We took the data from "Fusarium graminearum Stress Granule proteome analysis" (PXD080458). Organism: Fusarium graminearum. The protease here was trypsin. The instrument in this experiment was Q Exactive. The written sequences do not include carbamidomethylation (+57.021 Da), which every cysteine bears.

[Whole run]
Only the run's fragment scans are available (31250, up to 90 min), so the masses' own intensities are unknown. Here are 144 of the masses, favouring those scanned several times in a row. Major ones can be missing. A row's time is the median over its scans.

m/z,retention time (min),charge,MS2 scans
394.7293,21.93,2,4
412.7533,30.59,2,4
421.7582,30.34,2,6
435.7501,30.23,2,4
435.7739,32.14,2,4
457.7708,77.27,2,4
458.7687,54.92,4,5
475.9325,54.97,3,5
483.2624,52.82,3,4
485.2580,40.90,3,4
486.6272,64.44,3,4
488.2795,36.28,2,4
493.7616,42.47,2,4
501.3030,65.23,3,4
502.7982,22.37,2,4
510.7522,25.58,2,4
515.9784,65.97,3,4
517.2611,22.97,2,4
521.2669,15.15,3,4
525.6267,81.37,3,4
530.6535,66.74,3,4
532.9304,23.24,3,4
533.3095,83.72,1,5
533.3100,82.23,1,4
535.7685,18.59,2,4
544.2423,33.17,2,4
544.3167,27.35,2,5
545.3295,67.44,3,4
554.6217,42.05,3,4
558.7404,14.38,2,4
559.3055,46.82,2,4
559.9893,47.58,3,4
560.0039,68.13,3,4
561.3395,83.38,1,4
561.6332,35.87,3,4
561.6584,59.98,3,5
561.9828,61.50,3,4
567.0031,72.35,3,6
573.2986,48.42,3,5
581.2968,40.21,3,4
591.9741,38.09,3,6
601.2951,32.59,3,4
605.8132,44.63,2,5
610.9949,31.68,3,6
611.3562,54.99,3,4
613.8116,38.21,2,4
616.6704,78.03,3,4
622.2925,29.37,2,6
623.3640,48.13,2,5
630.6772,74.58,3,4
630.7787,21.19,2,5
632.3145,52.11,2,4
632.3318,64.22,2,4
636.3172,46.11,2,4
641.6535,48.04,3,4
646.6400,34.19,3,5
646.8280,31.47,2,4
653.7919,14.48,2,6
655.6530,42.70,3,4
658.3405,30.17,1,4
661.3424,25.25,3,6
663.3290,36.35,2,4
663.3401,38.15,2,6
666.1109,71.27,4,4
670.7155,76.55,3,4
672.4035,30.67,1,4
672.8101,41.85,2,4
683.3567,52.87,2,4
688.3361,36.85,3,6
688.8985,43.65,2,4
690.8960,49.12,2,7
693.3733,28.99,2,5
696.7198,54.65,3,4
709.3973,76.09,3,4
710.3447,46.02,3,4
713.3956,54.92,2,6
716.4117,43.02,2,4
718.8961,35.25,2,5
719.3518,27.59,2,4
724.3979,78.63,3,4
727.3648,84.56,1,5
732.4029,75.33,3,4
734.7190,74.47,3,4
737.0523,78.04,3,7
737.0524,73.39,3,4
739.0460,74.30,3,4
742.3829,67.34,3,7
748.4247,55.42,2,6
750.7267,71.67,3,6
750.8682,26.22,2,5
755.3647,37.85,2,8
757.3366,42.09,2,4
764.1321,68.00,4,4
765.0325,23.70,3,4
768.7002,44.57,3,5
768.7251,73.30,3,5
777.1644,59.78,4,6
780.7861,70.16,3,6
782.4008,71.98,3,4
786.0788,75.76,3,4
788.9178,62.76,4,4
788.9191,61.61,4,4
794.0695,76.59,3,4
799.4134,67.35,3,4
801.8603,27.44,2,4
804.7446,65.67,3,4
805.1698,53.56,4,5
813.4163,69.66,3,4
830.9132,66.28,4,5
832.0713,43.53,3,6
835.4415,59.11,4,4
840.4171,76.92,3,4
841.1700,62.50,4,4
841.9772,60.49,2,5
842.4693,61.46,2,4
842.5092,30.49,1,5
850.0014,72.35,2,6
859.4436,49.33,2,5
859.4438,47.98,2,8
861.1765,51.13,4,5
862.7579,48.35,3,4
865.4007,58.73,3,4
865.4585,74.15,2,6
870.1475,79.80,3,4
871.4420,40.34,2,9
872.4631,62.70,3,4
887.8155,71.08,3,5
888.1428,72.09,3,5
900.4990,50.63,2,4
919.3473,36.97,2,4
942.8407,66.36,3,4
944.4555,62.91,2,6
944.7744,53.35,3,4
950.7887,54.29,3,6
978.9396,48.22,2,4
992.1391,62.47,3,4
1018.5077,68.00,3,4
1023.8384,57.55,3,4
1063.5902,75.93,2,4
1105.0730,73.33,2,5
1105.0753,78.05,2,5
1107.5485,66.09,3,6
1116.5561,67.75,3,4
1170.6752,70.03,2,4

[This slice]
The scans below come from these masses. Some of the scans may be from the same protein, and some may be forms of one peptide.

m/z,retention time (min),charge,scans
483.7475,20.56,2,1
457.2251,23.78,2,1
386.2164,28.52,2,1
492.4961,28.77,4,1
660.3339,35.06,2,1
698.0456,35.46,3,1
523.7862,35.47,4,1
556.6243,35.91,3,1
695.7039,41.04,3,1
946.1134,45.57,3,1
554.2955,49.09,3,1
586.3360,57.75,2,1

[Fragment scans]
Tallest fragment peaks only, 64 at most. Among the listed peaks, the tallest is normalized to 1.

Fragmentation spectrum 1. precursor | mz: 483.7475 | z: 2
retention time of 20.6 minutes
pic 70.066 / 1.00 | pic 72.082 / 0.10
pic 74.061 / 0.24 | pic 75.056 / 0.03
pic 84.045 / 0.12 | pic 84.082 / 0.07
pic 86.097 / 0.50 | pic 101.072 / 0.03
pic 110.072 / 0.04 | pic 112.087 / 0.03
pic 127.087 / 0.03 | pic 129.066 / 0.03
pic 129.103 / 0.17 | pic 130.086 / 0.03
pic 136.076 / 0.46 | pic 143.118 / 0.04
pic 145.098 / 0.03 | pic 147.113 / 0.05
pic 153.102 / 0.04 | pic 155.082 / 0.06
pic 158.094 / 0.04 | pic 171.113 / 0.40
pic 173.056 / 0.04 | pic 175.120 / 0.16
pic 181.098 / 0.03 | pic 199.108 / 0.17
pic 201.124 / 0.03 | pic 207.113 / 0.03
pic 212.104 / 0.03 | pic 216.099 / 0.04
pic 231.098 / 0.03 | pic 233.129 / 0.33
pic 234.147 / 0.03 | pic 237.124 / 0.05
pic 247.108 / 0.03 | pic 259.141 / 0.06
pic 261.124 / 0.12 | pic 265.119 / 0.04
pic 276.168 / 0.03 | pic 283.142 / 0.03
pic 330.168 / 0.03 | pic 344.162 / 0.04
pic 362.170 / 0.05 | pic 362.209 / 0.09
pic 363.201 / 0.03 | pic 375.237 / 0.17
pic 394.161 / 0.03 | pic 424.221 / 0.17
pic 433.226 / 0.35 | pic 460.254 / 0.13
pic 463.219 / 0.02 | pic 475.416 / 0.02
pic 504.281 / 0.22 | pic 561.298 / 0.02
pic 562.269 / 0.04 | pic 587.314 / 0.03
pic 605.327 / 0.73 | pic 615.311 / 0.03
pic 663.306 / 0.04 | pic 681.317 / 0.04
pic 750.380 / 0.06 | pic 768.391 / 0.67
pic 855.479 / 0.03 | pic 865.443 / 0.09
What it could be:
  TPYTEVTR (confidence 0.99)
Source protein: Ceramide-binding protein SVF1 (SVF1, Q4ICI6, Gibberella zeae)
Peak annotations:
- y1 +R, 175.120
- y2 +T, 276.168
- y3 +V, 375.237
- y4 +E, 504.281
- y5 +T, 605.327
- y6 +Y, 768.391
- y7 +P, 865.443
- y7++, 433.226
- b2 +TP, 199.108
- b3 +Y, 362.170
- b4 +T, 463.219
- y1-NH3, 158.094
- y2-NH3, 259.141
- y5-H2O, 587.314
- y6-H2O, 750.380
- y7-H2O++, 424.221
- b2-H2O, 181.098
- b3-H2O, 344.162
- a1, 74.061
- a2, 171.113
- int VT, 201.124
- int TE, 231.098
- int PY-CO, 233.129
- int YT-CO, 237.124
- int YT-H2O, 247.108
- int PY, 261.124
- int YT, 265.119
- int TEV, 330.168
- int YTE, 394.161
- Imm-P, 70.066
- Imm-V, 72.082
- Imm-E-H2O, 84.045
- Imm-R-NH3, 112.087
- Imm-Y, 136.076

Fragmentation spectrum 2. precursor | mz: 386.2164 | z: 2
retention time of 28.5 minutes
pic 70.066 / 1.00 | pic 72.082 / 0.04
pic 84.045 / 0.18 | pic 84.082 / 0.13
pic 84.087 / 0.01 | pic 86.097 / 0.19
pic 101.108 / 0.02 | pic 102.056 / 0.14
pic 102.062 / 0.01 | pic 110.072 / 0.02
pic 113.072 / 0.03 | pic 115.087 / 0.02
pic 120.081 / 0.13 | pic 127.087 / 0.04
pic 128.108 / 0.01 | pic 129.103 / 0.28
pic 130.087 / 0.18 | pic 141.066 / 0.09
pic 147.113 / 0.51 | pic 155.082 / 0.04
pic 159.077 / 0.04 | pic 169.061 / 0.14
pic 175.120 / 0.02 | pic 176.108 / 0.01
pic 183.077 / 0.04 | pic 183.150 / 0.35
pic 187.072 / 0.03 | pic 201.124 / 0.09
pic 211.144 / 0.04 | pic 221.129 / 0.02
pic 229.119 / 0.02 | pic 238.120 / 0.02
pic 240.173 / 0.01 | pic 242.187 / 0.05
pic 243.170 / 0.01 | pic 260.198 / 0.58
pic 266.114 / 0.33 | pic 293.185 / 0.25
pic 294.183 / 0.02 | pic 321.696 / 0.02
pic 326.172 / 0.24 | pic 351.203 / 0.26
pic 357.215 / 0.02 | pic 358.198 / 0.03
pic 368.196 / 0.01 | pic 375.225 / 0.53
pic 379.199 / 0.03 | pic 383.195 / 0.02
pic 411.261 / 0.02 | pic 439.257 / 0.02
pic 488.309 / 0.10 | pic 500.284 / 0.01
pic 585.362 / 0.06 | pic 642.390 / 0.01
What it could be:
  EGPIDLK (confidence 0.99)
Source protein: Ceramide-binding protein SVF1 (SVF1, Q4ICI6, Gibberella zeae)
Peak annotations:
- y1 +K, 147.113
- y2 +L, 260.198
- y3 +D, 375.225
- y4 +I, 488.309
- y5 +P, 585.362
- y5++, 293.185
- y6 +G, 642.390
- y6++, 321.696
- b2 +EG, 187.072
- y1-H2O, 129.103
- y1-NH3, 130.087
- y2-H2O, 242.187
- y2-NH3, 243.170
- y3-H2O, 357.215
- y3-NH3, 358.198
- b2-H2O, 169.061
- b3-H2O, 266.114
- b4-H2O, 379.199
- a1, 102.056
- a2, 159.077
- int GP-CO, 127.087
- int GP, 155.082
- int PI-CO, 183.150
- int ID-CO, 201.124
- int PI, 211.144
- int ID, 229.119
- int PID, 326.172
- int GPID, 383.195
- int PIDL, 439.257
- Imm-P, 70.066
- Imm-E-H2O, 84.045
- Imm-K-NH3, 84.082
- Imm-L/I, 86.097
- Imm-K, 101.108

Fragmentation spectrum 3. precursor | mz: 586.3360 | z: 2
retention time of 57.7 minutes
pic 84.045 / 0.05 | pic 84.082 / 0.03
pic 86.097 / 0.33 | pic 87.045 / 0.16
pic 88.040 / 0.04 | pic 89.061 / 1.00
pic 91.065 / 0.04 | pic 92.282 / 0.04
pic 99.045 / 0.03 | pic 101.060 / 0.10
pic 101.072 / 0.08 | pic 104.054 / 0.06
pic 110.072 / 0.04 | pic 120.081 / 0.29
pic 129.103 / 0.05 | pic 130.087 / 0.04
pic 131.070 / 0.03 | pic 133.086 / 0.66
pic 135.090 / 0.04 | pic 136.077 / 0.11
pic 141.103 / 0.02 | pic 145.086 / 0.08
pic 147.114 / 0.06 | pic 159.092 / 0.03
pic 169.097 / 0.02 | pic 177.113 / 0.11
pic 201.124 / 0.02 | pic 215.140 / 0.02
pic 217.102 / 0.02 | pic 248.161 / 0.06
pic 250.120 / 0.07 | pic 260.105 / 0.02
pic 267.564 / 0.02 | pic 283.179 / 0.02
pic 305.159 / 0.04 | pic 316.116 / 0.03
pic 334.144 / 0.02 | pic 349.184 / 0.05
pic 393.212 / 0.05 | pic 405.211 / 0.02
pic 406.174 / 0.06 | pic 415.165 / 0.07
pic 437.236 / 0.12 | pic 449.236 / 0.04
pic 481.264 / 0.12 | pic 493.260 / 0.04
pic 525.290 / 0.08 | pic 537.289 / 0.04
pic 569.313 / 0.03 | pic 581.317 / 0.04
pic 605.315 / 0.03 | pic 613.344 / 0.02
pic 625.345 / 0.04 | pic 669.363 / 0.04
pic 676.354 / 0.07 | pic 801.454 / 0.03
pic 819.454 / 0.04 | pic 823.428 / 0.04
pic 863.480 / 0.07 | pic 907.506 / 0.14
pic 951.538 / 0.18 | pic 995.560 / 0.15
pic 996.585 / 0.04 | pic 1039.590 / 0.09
What it could be: not identified

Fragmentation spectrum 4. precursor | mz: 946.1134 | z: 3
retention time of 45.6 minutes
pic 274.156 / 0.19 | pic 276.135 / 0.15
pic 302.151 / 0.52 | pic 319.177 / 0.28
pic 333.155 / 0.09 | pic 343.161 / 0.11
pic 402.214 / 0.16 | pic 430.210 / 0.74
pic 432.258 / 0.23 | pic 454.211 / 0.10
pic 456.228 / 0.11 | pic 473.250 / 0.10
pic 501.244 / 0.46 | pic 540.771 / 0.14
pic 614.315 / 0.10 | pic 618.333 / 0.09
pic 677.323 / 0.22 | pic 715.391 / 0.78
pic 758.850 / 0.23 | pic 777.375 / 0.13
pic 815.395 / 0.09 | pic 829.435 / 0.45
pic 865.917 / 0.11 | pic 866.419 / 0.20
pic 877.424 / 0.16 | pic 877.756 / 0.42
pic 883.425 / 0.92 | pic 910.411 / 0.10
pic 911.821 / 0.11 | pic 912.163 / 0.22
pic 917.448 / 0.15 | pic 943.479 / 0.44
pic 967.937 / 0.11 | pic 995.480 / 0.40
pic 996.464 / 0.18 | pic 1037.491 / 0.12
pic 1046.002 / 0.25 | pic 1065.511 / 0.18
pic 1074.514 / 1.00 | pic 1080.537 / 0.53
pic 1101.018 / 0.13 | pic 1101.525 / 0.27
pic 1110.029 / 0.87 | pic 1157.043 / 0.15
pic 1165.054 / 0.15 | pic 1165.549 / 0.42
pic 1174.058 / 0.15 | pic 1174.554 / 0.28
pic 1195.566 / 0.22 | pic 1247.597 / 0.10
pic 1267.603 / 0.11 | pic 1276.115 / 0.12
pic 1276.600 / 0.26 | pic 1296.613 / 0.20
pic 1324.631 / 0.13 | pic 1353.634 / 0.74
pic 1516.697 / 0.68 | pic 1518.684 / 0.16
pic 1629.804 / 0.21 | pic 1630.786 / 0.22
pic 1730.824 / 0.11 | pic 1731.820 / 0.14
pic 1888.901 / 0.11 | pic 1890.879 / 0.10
What it could be:
  STPGFQAGTTGTTLYGTDHNNPWGSIR (confidence 0.99)
Source protein: Ceramide-binding protein SVF1 (SVF1, Q4ICI6, Gibberella zeae)
Peak annotations:
- y4, 432.258
- y5 +W, 618.333
- y6 +P, 715.391
- y7 +N, 829.435
- y8 +N, 943.479
- y9 +H, 1080.537
- y9++, 540.771
- y10 +D, 1195.566
- y11 +T, 1296.613
- y12 +G, 1353.634
- y12++, 677.323
- y13 +Y, 1516.697
- y13++, 758.850
- y14++ +L, 815.395
- y15 +T, 1730.824
- y15++, 865.917
- y17 +GT, 1888.901
- y18++ +T, 995.480
- y19++ +T, 1046.002
- y20++ +G, 1074.514
- y21++ +A, 1110.029
- y22++ +Q, 1174.058
- y23++ +F, 1247.597
- y24++ +G, 1276.115
- y25++ +P, 1324.631
- y25+++, 883.425
- b4, 343.161
- y19-NH3++, 1037.491
- y20-H2O++, 1065.511
- y21-NH3++, 1101.525
- y22-H2O++, 1165.054
- y22-NH3++, 1165.549
- y24-NH3++, 1267.603
- int FQ, 276.135
- int PGF, 302.151
- int GFQ, 333.155
- int PGFQ, 430.210
- int PGFQA, 501.244
- y15++ iso1, 866.419
- y22++ iso1, 1174.554
- y15 iso1, 1731.820

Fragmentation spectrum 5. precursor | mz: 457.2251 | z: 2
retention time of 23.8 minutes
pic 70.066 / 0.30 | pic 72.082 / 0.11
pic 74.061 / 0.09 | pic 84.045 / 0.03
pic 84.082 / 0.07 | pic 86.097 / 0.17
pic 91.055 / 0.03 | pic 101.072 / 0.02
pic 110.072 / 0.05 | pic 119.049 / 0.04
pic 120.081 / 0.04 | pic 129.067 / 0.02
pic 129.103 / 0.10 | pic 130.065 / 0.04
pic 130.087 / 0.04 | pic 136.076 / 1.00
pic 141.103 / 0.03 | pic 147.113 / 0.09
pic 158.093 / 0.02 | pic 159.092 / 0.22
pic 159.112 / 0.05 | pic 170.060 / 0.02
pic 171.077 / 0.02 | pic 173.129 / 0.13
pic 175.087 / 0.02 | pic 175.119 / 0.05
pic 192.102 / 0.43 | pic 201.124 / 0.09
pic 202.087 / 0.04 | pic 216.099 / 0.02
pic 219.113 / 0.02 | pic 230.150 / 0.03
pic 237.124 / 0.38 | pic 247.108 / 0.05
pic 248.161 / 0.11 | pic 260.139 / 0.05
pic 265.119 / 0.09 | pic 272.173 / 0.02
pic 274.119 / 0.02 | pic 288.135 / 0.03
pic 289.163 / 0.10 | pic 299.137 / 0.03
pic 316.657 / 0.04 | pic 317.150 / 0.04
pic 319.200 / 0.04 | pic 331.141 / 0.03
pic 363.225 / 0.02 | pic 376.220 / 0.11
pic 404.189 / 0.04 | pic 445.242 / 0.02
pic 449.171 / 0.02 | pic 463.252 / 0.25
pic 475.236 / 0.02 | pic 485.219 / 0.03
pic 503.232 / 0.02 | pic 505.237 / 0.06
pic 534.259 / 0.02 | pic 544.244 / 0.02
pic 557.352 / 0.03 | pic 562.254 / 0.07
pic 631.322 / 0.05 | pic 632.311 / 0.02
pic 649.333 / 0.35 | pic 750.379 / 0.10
What it could be:
  YTWSGATK (confidence 0.99)
Source protein: Ceramide-binding protein SVF1 (SVF1, Q4ICI6, Gibberella zeae)
Peak annotations:
- y1 +K, 147.113
- y2 +T, 248.161
- y3 +A, 319.200
- y4 +G, 376.220
- y5 +S, 463.252
- y6 +W, 649.333
- y7 +T, 750.379
- b2 +YT, 265.119
- y1-H2O, 129.103
- y1-NH3, 130.087
- y2-H2O, 230.150
- y5-H2O, 445.242
- y6-H2O, 631.322
- y6-NH3, 632.311
- y6-NH3++, 316.657
- b2-H2O, 247.108
- a2, 237.124
- int GA-CO, 101.072
- int GA, 129.067
- int SGA, 216.099
- int TW-CO, 260.139
- int WS, 274.119
- int TW, 288.135
- int WSG, 331.141
- Imm-T, 74.061
- Imm-K-NH3, 84.082
- Imm-Y, 136.076
- Imm-W, 159.092

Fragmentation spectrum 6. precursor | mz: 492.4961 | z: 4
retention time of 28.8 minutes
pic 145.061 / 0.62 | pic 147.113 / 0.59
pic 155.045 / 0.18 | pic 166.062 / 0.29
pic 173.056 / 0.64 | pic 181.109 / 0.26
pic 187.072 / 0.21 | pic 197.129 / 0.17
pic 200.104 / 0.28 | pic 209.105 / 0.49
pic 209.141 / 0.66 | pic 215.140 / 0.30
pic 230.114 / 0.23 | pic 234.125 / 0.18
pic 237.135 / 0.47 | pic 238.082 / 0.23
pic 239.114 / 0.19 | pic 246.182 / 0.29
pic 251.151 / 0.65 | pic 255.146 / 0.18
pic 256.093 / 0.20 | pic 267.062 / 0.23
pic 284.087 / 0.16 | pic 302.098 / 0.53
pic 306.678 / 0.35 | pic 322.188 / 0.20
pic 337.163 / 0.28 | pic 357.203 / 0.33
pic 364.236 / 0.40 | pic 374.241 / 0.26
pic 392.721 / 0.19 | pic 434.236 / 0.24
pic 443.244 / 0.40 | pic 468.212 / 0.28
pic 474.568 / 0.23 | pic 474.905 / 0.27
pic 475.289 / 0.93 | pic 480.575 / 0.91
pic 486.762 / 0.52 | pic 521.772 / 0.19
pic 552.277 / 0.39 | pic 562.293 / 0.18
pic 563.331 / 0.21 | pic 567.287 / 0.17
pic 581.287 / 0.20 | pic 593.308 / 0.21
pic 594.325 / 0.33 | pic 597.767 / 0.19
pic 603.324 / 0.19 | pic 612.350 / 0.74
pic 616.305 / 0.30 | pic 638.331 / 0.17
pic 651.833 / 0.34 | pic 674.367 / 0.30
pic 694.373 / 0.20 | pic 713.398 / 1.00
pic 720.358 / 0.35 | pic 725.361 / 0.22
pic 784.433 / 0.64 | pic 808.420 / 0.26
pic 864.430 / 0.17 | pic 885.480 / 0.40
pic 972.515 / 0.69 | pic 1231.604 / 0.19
What it could be:
  DGEIIHAGAMSTATHTQVK (confidence 0.99)
Source protein: Ceramide-binding protein SVF1 (SVF1, Q4ICI6, Gibberella zeae)
Peak annotations:
- y1 +K, 147.113
- y2 +V, 246.182
- y3 +Q, 374.241
- y4 +T, 475.289
- y5 +H, 612.350
- y5++, 306.678
- y6 +T, 713.398
- y6++, 357.203
- y7 +A, 784.433
- y7++, 392.721
- y8 +T, 885.480
- y8++, 443.244
- y9 +S, 972.515
- y9++, 486.762
- y10++ +M, 552.277
- y12 +GA, 1231.604
- y12++, 616.305
- y13++ +A, 651.833
- y14++ +H, 720.358
- y14+++, 480.575
- b2 +DG, 173.056
- b3 +E, 302.098
- b9, 864.430
- y8-H2O++, 434.236
- b2-H2O, 155.045
- b3-H2O, 284.087
- a2, 145.061
- int HA-CO, 181.109
- int GE, 187.072
- int AGA, 200.104
- int HA, 209.105
- int TQ, 230.114
- int TH, 239.114
- int IH, 251.151
- int IHA, 322.188
- int HAGA, 337.163
- int IIH, 364.236

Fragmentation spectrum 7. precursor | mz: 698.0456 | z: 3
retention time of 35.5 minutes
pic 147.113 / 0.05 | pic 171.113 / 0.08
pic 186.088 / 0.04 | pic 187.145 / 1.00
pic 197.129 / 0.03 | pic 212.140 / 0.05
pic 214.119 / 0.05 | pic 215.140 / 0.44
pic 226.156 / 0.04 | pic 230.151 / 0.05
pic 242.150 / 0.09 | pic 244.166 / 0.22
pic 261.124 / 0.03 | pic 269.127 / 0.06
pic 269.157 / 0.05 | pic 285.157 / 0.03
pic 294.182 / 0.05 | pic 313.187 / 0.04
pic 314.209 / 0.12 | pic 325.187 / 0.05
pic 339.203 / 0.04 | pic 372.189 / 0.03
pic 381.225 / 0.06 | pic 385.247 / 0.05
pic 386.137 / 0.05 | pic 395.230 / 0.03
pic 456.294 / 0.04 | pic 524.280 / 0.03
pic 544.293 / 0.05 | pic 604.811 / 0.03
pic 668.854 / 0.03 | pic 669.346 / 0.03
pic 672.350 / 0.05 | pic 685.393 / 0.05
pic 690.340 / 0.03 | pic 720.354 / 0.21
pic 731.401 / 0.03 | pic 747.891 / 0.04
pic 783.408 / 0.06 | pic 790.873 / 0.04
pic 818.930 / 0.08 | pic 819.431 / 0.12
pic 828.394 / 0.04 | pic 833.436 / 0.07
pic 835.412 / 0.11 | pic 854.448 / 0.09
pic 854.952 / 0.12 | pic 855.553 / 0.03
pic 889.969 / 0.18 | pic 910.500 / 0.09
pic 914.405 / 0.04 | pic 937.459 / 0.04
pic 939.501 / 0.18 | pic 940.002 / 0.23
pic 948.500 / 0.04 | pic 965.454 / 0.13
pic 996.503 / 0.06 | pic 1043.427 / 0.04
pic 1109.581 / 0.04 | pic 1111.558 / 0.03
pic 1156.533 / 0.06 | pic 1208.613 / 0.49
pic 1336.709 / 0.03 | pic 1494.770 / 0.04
What it could be:
  TIVAAAAGTKPYIYQYHPK (confidence 0.99)
Source protein: Ceramide-binding protein SVF1 (SVF1, Q4ICI6, Gibberella zeae)
Peak annotations:
- y1 +K, 147.113
- y2 +P, 244.166
- y3 +H, 381.225
- y4 +Y, 544.293
- y5 +Q, 672.350
- y6 +Y, 835.412
- y7 +I, 948.500
- y8 +Y, 1111.558
- y9 +P, 1208.613
- y9++, 604.811
- y10 +K, 1336.709
- y10++, 668.854
- y12 +GT, 1494.770
- y12++, 747.891
- y13++ +A, 783.408
- y14++ +A, 818.930
- y15++ +A, 854.448
- y16++ +A, 889.969
- y17++ +V, 939.501
- b2 +TI, 215.140
- b3 +V, 314.209
- b4 +A, 385.247
- y2-H2O, 226.156
- b2-H2O, 197.129
- a2, 187.145
- int VA, 171.113
- int TK-H2O, 212.140
- int AAA, 214.119
- int TK, 230.151
- int VAA, 242.150
- int PY, 261.124
- int AAAA, 285.157
- int VAAA, 313.187
- int PYIYQY, 828.394
- y14++ iso1, 819.431
- y15++ iso1, 854.952
- y17++ iso1, 940.002

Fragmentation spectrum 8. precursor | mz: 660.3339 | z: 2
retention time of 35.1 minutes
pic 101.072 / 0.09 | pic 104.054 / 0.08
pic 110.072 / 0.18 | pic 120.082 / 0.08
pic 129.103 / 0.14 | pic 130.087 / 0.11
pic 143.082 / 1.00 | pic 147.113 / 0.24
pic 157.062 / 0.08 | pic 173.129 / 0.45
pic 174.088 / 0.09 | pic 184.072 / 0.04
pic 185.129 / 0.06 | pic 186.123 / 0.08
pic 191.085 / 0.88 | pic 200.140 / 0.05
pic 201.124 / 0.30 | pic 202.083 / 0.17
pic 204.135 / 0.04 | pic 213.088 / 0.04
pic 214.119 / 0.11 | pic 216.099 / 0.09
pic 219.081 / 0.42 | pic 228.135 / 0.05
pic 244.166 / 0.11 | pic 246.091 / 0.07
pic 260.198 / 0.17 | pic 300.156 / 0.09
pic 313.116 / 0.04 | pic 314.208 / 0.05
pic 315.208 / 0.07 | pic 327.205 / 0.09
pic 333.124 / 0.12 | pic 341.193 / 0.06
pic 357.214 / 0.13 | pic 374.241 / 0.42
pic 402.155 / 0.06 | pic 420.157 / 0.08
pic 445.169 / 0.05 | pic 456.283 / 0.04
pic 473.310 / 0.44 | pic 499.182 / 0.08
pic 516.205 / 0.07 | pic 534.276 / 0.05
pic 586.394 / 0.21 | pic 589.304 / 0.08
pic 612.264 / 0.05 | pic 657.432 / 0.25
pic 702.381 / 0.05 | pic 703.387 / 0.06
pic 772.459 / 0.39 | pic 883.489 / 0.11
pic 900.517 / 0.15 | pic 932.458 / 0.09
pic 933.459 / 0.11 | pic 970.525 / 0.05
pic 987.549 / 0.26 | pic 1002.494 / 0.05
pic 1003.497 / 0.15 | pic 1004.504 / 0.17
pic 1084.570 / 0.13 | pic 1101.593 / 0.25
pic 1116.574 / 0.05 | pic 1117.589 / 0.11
What it could be:
  SMNSQDAIVNLK (confidence 0.99)
Source protein: Ceramide-binding protein SVF1 (SVF1, Q4ICI6, Gibberella zeae)
Peak annotations:
- y1 +K, 147.113
- y2 +L, 260.198
- y3 +N, 374.241
- y4 +V, 473.310
- y5 +I, 586.394
- y6 +A, 657.432
- y7 +D, 772.459
- y8 +Q, 900.517
- y9 +S, 987.549
- y10 +N, 1101.593
- b2 +SM, 219.081
- b3 +N, 333.124
- b4 +S, 420.157
- y1-H2O, 129.103
- y1-NH3, 130.087
- y3-NH3, 357.214
- y4-NH3, 456.283
- y8-NH3, 883.489
- y9-NH3, 970.525
- y10-NH3, 1084.570
- a2, 191.085
- int NS-CO, 174.088
- int NS-H2O, 184.072
- int AI, 185.129
- int VN-CO, 186.123
- int NL-CO, 200.140
- int NS, 202.083
- int VN, 214.119
- int SQ, 216.099
- int NL, 228.135
- int MN, 246.091
- int DAI, 300.156
- int IVN, 327.205
- int NSQD, 445.169
- Imm-Q, 101.072
- Imm-M, 104.054

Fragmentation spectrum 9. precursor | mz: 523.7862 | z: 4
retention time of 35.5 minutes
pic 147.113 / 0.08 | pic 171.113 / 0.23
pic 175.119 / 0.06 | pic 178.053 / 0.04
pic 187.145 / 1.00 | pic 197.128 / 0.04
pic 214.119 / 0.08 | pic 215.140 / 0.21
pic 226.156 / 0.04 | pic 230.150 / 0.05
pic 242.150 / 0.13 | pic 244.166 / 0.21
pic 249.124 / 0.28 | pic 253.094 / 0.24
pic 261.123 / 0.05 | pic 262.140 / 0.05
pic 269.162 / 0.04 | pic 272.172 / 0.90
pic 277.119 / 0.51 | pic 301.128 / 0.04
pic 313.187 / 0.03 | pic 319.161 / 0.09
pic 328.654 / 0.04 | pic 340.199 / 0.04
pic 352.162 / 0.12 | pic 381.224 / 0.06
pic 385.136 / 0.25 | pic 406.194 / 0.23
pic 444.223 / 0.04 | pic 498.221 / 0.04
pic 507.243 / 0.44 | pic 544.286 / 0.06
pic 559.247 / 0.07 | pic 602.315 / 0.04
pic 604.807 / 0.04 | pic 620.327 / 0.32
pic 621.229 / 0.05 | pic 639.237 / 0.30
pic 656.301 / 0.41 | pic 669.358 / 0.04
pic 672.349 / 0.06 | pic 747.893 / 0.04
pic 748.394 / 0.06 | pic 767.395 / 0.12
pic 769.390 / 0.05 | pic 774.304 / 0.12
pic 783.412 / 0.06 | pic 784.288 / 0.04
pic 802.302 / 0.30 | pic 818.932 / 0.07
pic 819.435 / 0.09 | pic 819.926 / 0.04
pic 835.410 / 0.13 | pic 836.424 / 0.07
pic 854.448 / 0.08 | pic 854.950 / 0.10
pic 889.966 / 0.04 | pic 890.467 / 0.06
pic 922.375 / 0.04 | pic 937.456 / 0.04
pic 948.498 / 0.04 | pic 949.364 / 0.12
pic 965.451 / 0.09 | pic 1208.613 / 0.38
Same neutral mass as scan 7, at another charge and at about the same time. Recurring here: scan 7's y7, y9, y9++, y12++, y13++, y14++, y15++ and y16++.
What it could be:
  TIVAAAAGTKPYIYQYHPK (confidence 0.99)
Source protein: Ceramide-binding protein SVF1 (SVF1, Q4ICI6, Gibberella zeae)
Peak annotations:
- y1 +K, 147.113
- y2 +P, 244.166
- y3 +H, 381.224
- y4 +Y, 544.286
- y5 +Q, 672.349
- y6 +Y, 835.410
- y7 +I, 948.498
- y9 +PY, 1208.613
- y9++, 604.807
- y12++ +GTK, 747.893
- y13++ +A, 783.412
- y14++ +A, 818.932
- y15++ +A, 854.448
- y16++ +A, 889.966
- b2 +TI, 215.140
- y2-H2O, 226.156
- b2-H2O, 197.128
- a2, 187.145
- int AAA, 214.119
- int VAA, 242.150
- int VAAA, 313.187
- y12++ iso1, 748.394
- y14++ iso1, 819.435
- y15++ iso1, 854.950
- y16++ iso1, 890.467

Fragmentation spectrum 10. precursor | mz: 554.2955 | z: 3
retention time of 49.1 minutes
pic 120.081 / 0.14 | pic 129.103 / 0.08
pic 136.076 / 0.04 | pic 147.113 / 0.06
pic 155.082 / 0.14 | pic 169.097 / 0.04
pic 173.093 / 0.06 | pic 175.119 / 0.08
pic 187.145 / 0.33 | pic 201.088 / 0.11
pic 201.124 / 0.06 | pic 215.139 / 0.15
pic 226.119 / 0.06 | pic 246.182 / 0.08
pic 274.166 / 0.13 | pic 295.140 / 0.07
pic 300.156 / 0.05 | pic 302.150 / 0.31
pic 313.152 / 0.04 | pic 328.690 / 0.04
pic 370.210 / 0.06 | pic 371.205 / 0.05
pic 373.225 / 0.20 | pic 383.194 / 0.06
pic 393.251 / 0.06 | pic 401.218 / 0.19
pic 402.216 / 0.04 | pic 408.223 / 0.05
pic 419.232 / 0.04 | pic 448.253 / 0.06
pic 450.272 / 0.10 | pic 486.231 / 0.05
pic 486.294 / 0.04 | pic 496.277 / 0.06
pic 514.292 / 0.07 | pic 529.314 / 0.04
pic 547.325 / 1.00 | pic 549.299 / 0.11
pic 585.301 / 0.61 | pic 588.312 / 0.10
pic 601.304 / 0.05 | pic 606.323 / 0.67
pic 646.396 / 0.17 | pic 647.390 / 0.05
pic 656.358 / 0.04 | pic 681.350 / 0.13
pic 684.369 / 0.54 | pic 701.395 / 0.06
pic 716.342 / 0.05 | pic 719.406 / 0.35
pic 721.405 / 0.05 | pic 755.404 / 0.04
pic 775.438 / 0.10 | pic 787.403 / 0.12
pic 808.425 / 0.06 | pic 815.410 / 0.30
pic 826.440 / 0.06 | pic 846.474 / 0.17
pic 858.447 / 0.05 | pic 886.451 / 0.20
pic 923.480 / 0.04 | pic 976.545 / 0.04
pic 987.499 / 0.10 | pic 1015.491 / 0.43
What it could be:
  VDRVDVMAEVPGFVK (confidence 0.99)
Source protein: Ceramide-binding protein SVF1 (SVF1, Q4ICI6, Gibberella zeae)
Peak annotations:
- y1 +K, 147.113
- y2 +V, 246.182
- y3 +F, 393.251
- y4 +G, 450.272
- y5 +P, 547.325
- y5++, 274.166
- y6 +V, 646.396
- y7 +E, 775.438
- y8 +A, 846.474
- b3 +VDR, 371.205
- b5 +VD, 585.301
- b6 +V, 684.369
- b7 +M, 815.410
- b8 +A, 886.451
- b9 +E, 1015.491
- y1-H2O, 129.103
- a8, 858.447
- a9, 987.499
- int PG, 155.082
- int AE-CO, 173.093
- int AE, 201.088
- int AEV, 300.156
- int PGF, 302.150
- int EVPG, 383.194
- int VPGF, 401.218
- int DRVD, 486.231
- Imm-F, 120.081

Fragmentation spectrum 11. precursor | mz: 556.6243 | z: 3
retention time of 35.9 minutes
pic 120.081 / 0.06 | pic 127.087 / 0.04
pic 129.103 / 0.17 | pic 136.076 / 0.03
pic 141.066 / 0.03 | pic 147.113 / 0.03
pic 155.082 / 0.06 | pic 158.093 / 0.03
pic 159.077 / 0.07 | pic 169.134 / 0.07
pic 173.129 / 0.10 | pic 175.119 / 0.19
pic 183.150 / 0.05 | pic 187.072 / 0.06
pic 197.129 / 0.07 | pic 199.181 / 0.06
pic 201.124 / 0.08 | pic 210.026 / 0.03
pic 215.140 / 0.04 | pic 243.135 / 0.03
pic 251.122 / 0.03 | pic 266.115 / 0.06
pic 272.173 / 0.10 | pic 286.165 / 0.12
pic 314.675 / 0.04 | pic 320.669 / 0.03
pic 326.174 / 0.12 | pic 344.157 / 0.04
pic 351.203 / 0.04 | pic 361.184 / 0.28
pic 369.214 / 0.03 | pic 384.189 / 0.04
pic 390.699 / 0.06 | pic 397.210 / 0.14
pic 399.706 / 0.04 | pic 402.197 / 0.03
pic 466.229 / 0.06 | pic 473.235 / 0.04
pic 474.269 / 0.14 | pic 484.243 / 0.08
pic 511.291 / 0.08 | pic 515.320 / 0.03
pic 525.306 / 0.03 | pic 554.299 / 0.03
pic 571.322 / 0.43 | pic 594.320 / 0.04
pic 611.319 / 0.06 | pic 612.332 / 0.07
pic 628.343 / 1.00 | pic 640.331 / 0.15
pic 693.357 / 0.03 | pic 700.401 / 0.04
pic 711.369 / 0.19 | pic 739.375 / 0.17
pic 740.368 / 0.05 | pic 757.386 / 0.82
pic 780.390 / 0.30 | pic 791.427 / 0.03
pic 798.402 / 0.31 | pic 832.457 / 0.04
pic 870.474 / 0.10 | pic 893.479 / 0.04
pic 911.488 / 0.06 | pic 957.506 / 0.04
What it could be:
  DAKPVEASIEGPLGER (confidence 0.99)
Source protein: Ceramide-binding protein SVF1 (SVF1, Q4ICI6, Gibberella zeae)
Peak annotations:
- y1 +R, 175.119
- y3 +GE, 361.184
- y4 +L, 474.269
- y5 +P, 571.322
- y5++, 286.165
- y6 +G, 628.343
- y6++, 314.675
- y7 +E, 757.386
- y8 +I, 870.474
- y9 +S, 957.506
- b2 +DA, 187.072
- b5 +KPV, 511.291
- b6 +E, 640.331
- b6++, 320.669
- b7 +A, 711.369
- b8 +S, 798.402
- b8++, 399.706
- b9 +I, 911.488
- y1-NH3, 158.093
- y3-NH3, 344.157
- y5-NH3, 554.299
- y6-NH3, 611.319
- y7-H2O, 739.375
- b7-H2O, 693.357
- b8-H2O, 780.390
- b8-H2O++, 390.699
- b9-H2O, 893.479
- a2, 159.077
- int GP-CO, 127.087
- int GP, 155.082
- int PV-CO, 169.134
- int SI-CO, 173.129
- int PV, 197.129
- int SI, 201.124
- int IE-CO, 215.140
- int IE, 243.135
- int PVE, 326.174
- int PVEA, 397.210
- int PVEAS, 484.243

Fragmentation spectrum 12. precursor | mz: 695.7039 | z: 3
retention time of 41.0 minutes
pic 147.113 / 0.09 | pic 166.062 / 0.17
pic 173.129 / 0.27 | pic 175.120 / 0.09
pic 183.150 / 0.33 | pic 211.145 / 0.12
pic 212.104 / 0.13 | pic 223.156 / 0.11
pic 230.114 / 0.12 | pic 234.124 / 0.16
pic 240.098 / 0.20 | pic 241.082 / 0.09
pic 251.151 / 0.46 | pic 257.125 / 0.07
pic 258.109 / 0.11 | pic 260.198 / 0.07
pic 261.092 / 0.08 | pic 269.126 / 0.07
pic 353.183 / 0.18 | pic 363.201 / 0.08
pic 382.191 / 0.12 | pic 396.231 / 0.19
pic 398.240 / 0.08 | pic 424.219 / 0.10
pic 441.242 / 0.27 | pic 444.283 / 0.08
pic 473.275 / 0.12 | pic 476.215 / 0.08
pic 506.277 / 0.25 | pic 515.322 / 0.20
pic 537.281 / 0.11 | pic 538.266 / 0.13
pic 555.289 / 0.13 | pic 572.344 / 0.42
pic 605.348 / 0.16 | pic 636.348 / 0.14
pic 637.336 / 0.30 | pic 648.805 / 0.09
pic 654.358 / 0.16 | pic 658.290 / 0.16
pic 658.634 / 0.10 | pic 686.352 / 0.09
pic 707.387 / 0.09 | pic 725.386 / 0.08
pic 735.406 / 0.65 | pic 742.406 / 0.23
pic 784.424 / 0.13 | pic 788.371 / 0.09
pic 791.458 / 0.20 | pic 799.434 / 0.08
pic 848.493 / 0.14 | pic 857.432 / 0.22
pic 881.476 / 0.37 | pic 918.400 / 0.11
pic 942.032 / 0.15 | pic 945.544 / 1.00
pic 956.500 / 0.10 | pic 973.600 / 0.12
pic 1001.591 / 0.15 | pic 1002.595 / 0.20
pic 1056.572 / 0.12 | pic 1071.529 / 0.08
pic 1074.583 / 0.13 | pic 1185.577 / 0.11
What it could be:
  QQLANVAGTQEPIYGPSAIK (confidence 0.99)
Source protein: Ceramide-binding protein SVF1 (SVF1, Q4ICI6, Gibberella zeae)
Peak annotations:
- y1 +K, 147.113
- y2 +I, 260.198
- y5 +PSA, 515.322
- y6 +G, 572.344
- y7 +Y, 735.406
- y8 +I, 848.493
- y9 +P, 945.544
- y9++, 473.275
- y10 +E, 1074.583
- b2 +QQ, 257.125
- b4 +LA, 441.242
- b5 +N, 555.289
- b6 +V, 654.358
- y10-H2O, 1056.572
- b2-NH3, 240.098
- b3-NH3, 353.183
- b4-NH3, 424.219
- b5-H2O, 537.281
- b5-NH3, 538.266
- b6-H2O, 636.348
- b6-NH3, 637.336
- b7-H2O, 707.387
- int PI-CO, 183.150
- int PI, 211.145
- int TQ-H2O, 212.104
- int TQ, 230.114
- int QE, 258.109
- int LANV, 398.240
Probably mixed in: LHMEFDQNDVDHVTVMR (3+), giving y1 175.120, b2 251.151, b3 382.191, y4 506.277, y5 605.348, y6 742.406, y7 857.432, y8 956.500, y9 1071.529, y10 1185.577

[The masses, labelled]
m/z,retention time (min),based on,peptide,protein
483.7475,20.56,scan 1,TPYTEVTR,SVF1
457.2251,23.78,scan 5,YTWSGATK,SVF1
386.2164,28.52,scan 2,EGPIDLK,SVF1
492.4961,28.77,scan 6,DGEIIHAGAMSTATHTQVK,SVF1
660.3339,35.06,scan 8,SMNSQDAIVNLK,SVF1
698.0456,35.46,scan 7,TIVAAAAGTKPYIYQYHPK,SVF1
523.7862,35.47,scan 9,TIVAAAAGTKPYIYQYHPK,SVF1
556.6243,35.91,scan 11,DAKPVEASIEGPLGER,SVF1
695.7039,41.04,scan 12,QQLANVAGTQEPIYGPSAIK,SVF1
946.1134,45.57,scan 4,STPGFQAGTTGTTLYGTDHNNPWGSIR,SVF1
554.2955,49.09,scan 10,VDRVDVMAEVPGFVK,SVF1
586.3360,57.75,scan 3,unassigned,-

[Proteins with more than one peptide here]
- Scans 1, 2, 4, 5, 6, 7, 8, 9, 10, 11 and 12: 10 peptides of Ceramide-binding protein SVF1 (SVF1, Q4ICI6, Gibberella zeae). These scans cover residues 7-26, 35-42, 140-151, 155-181, 198-204, 261-279 and 294-351 of its 377 residues.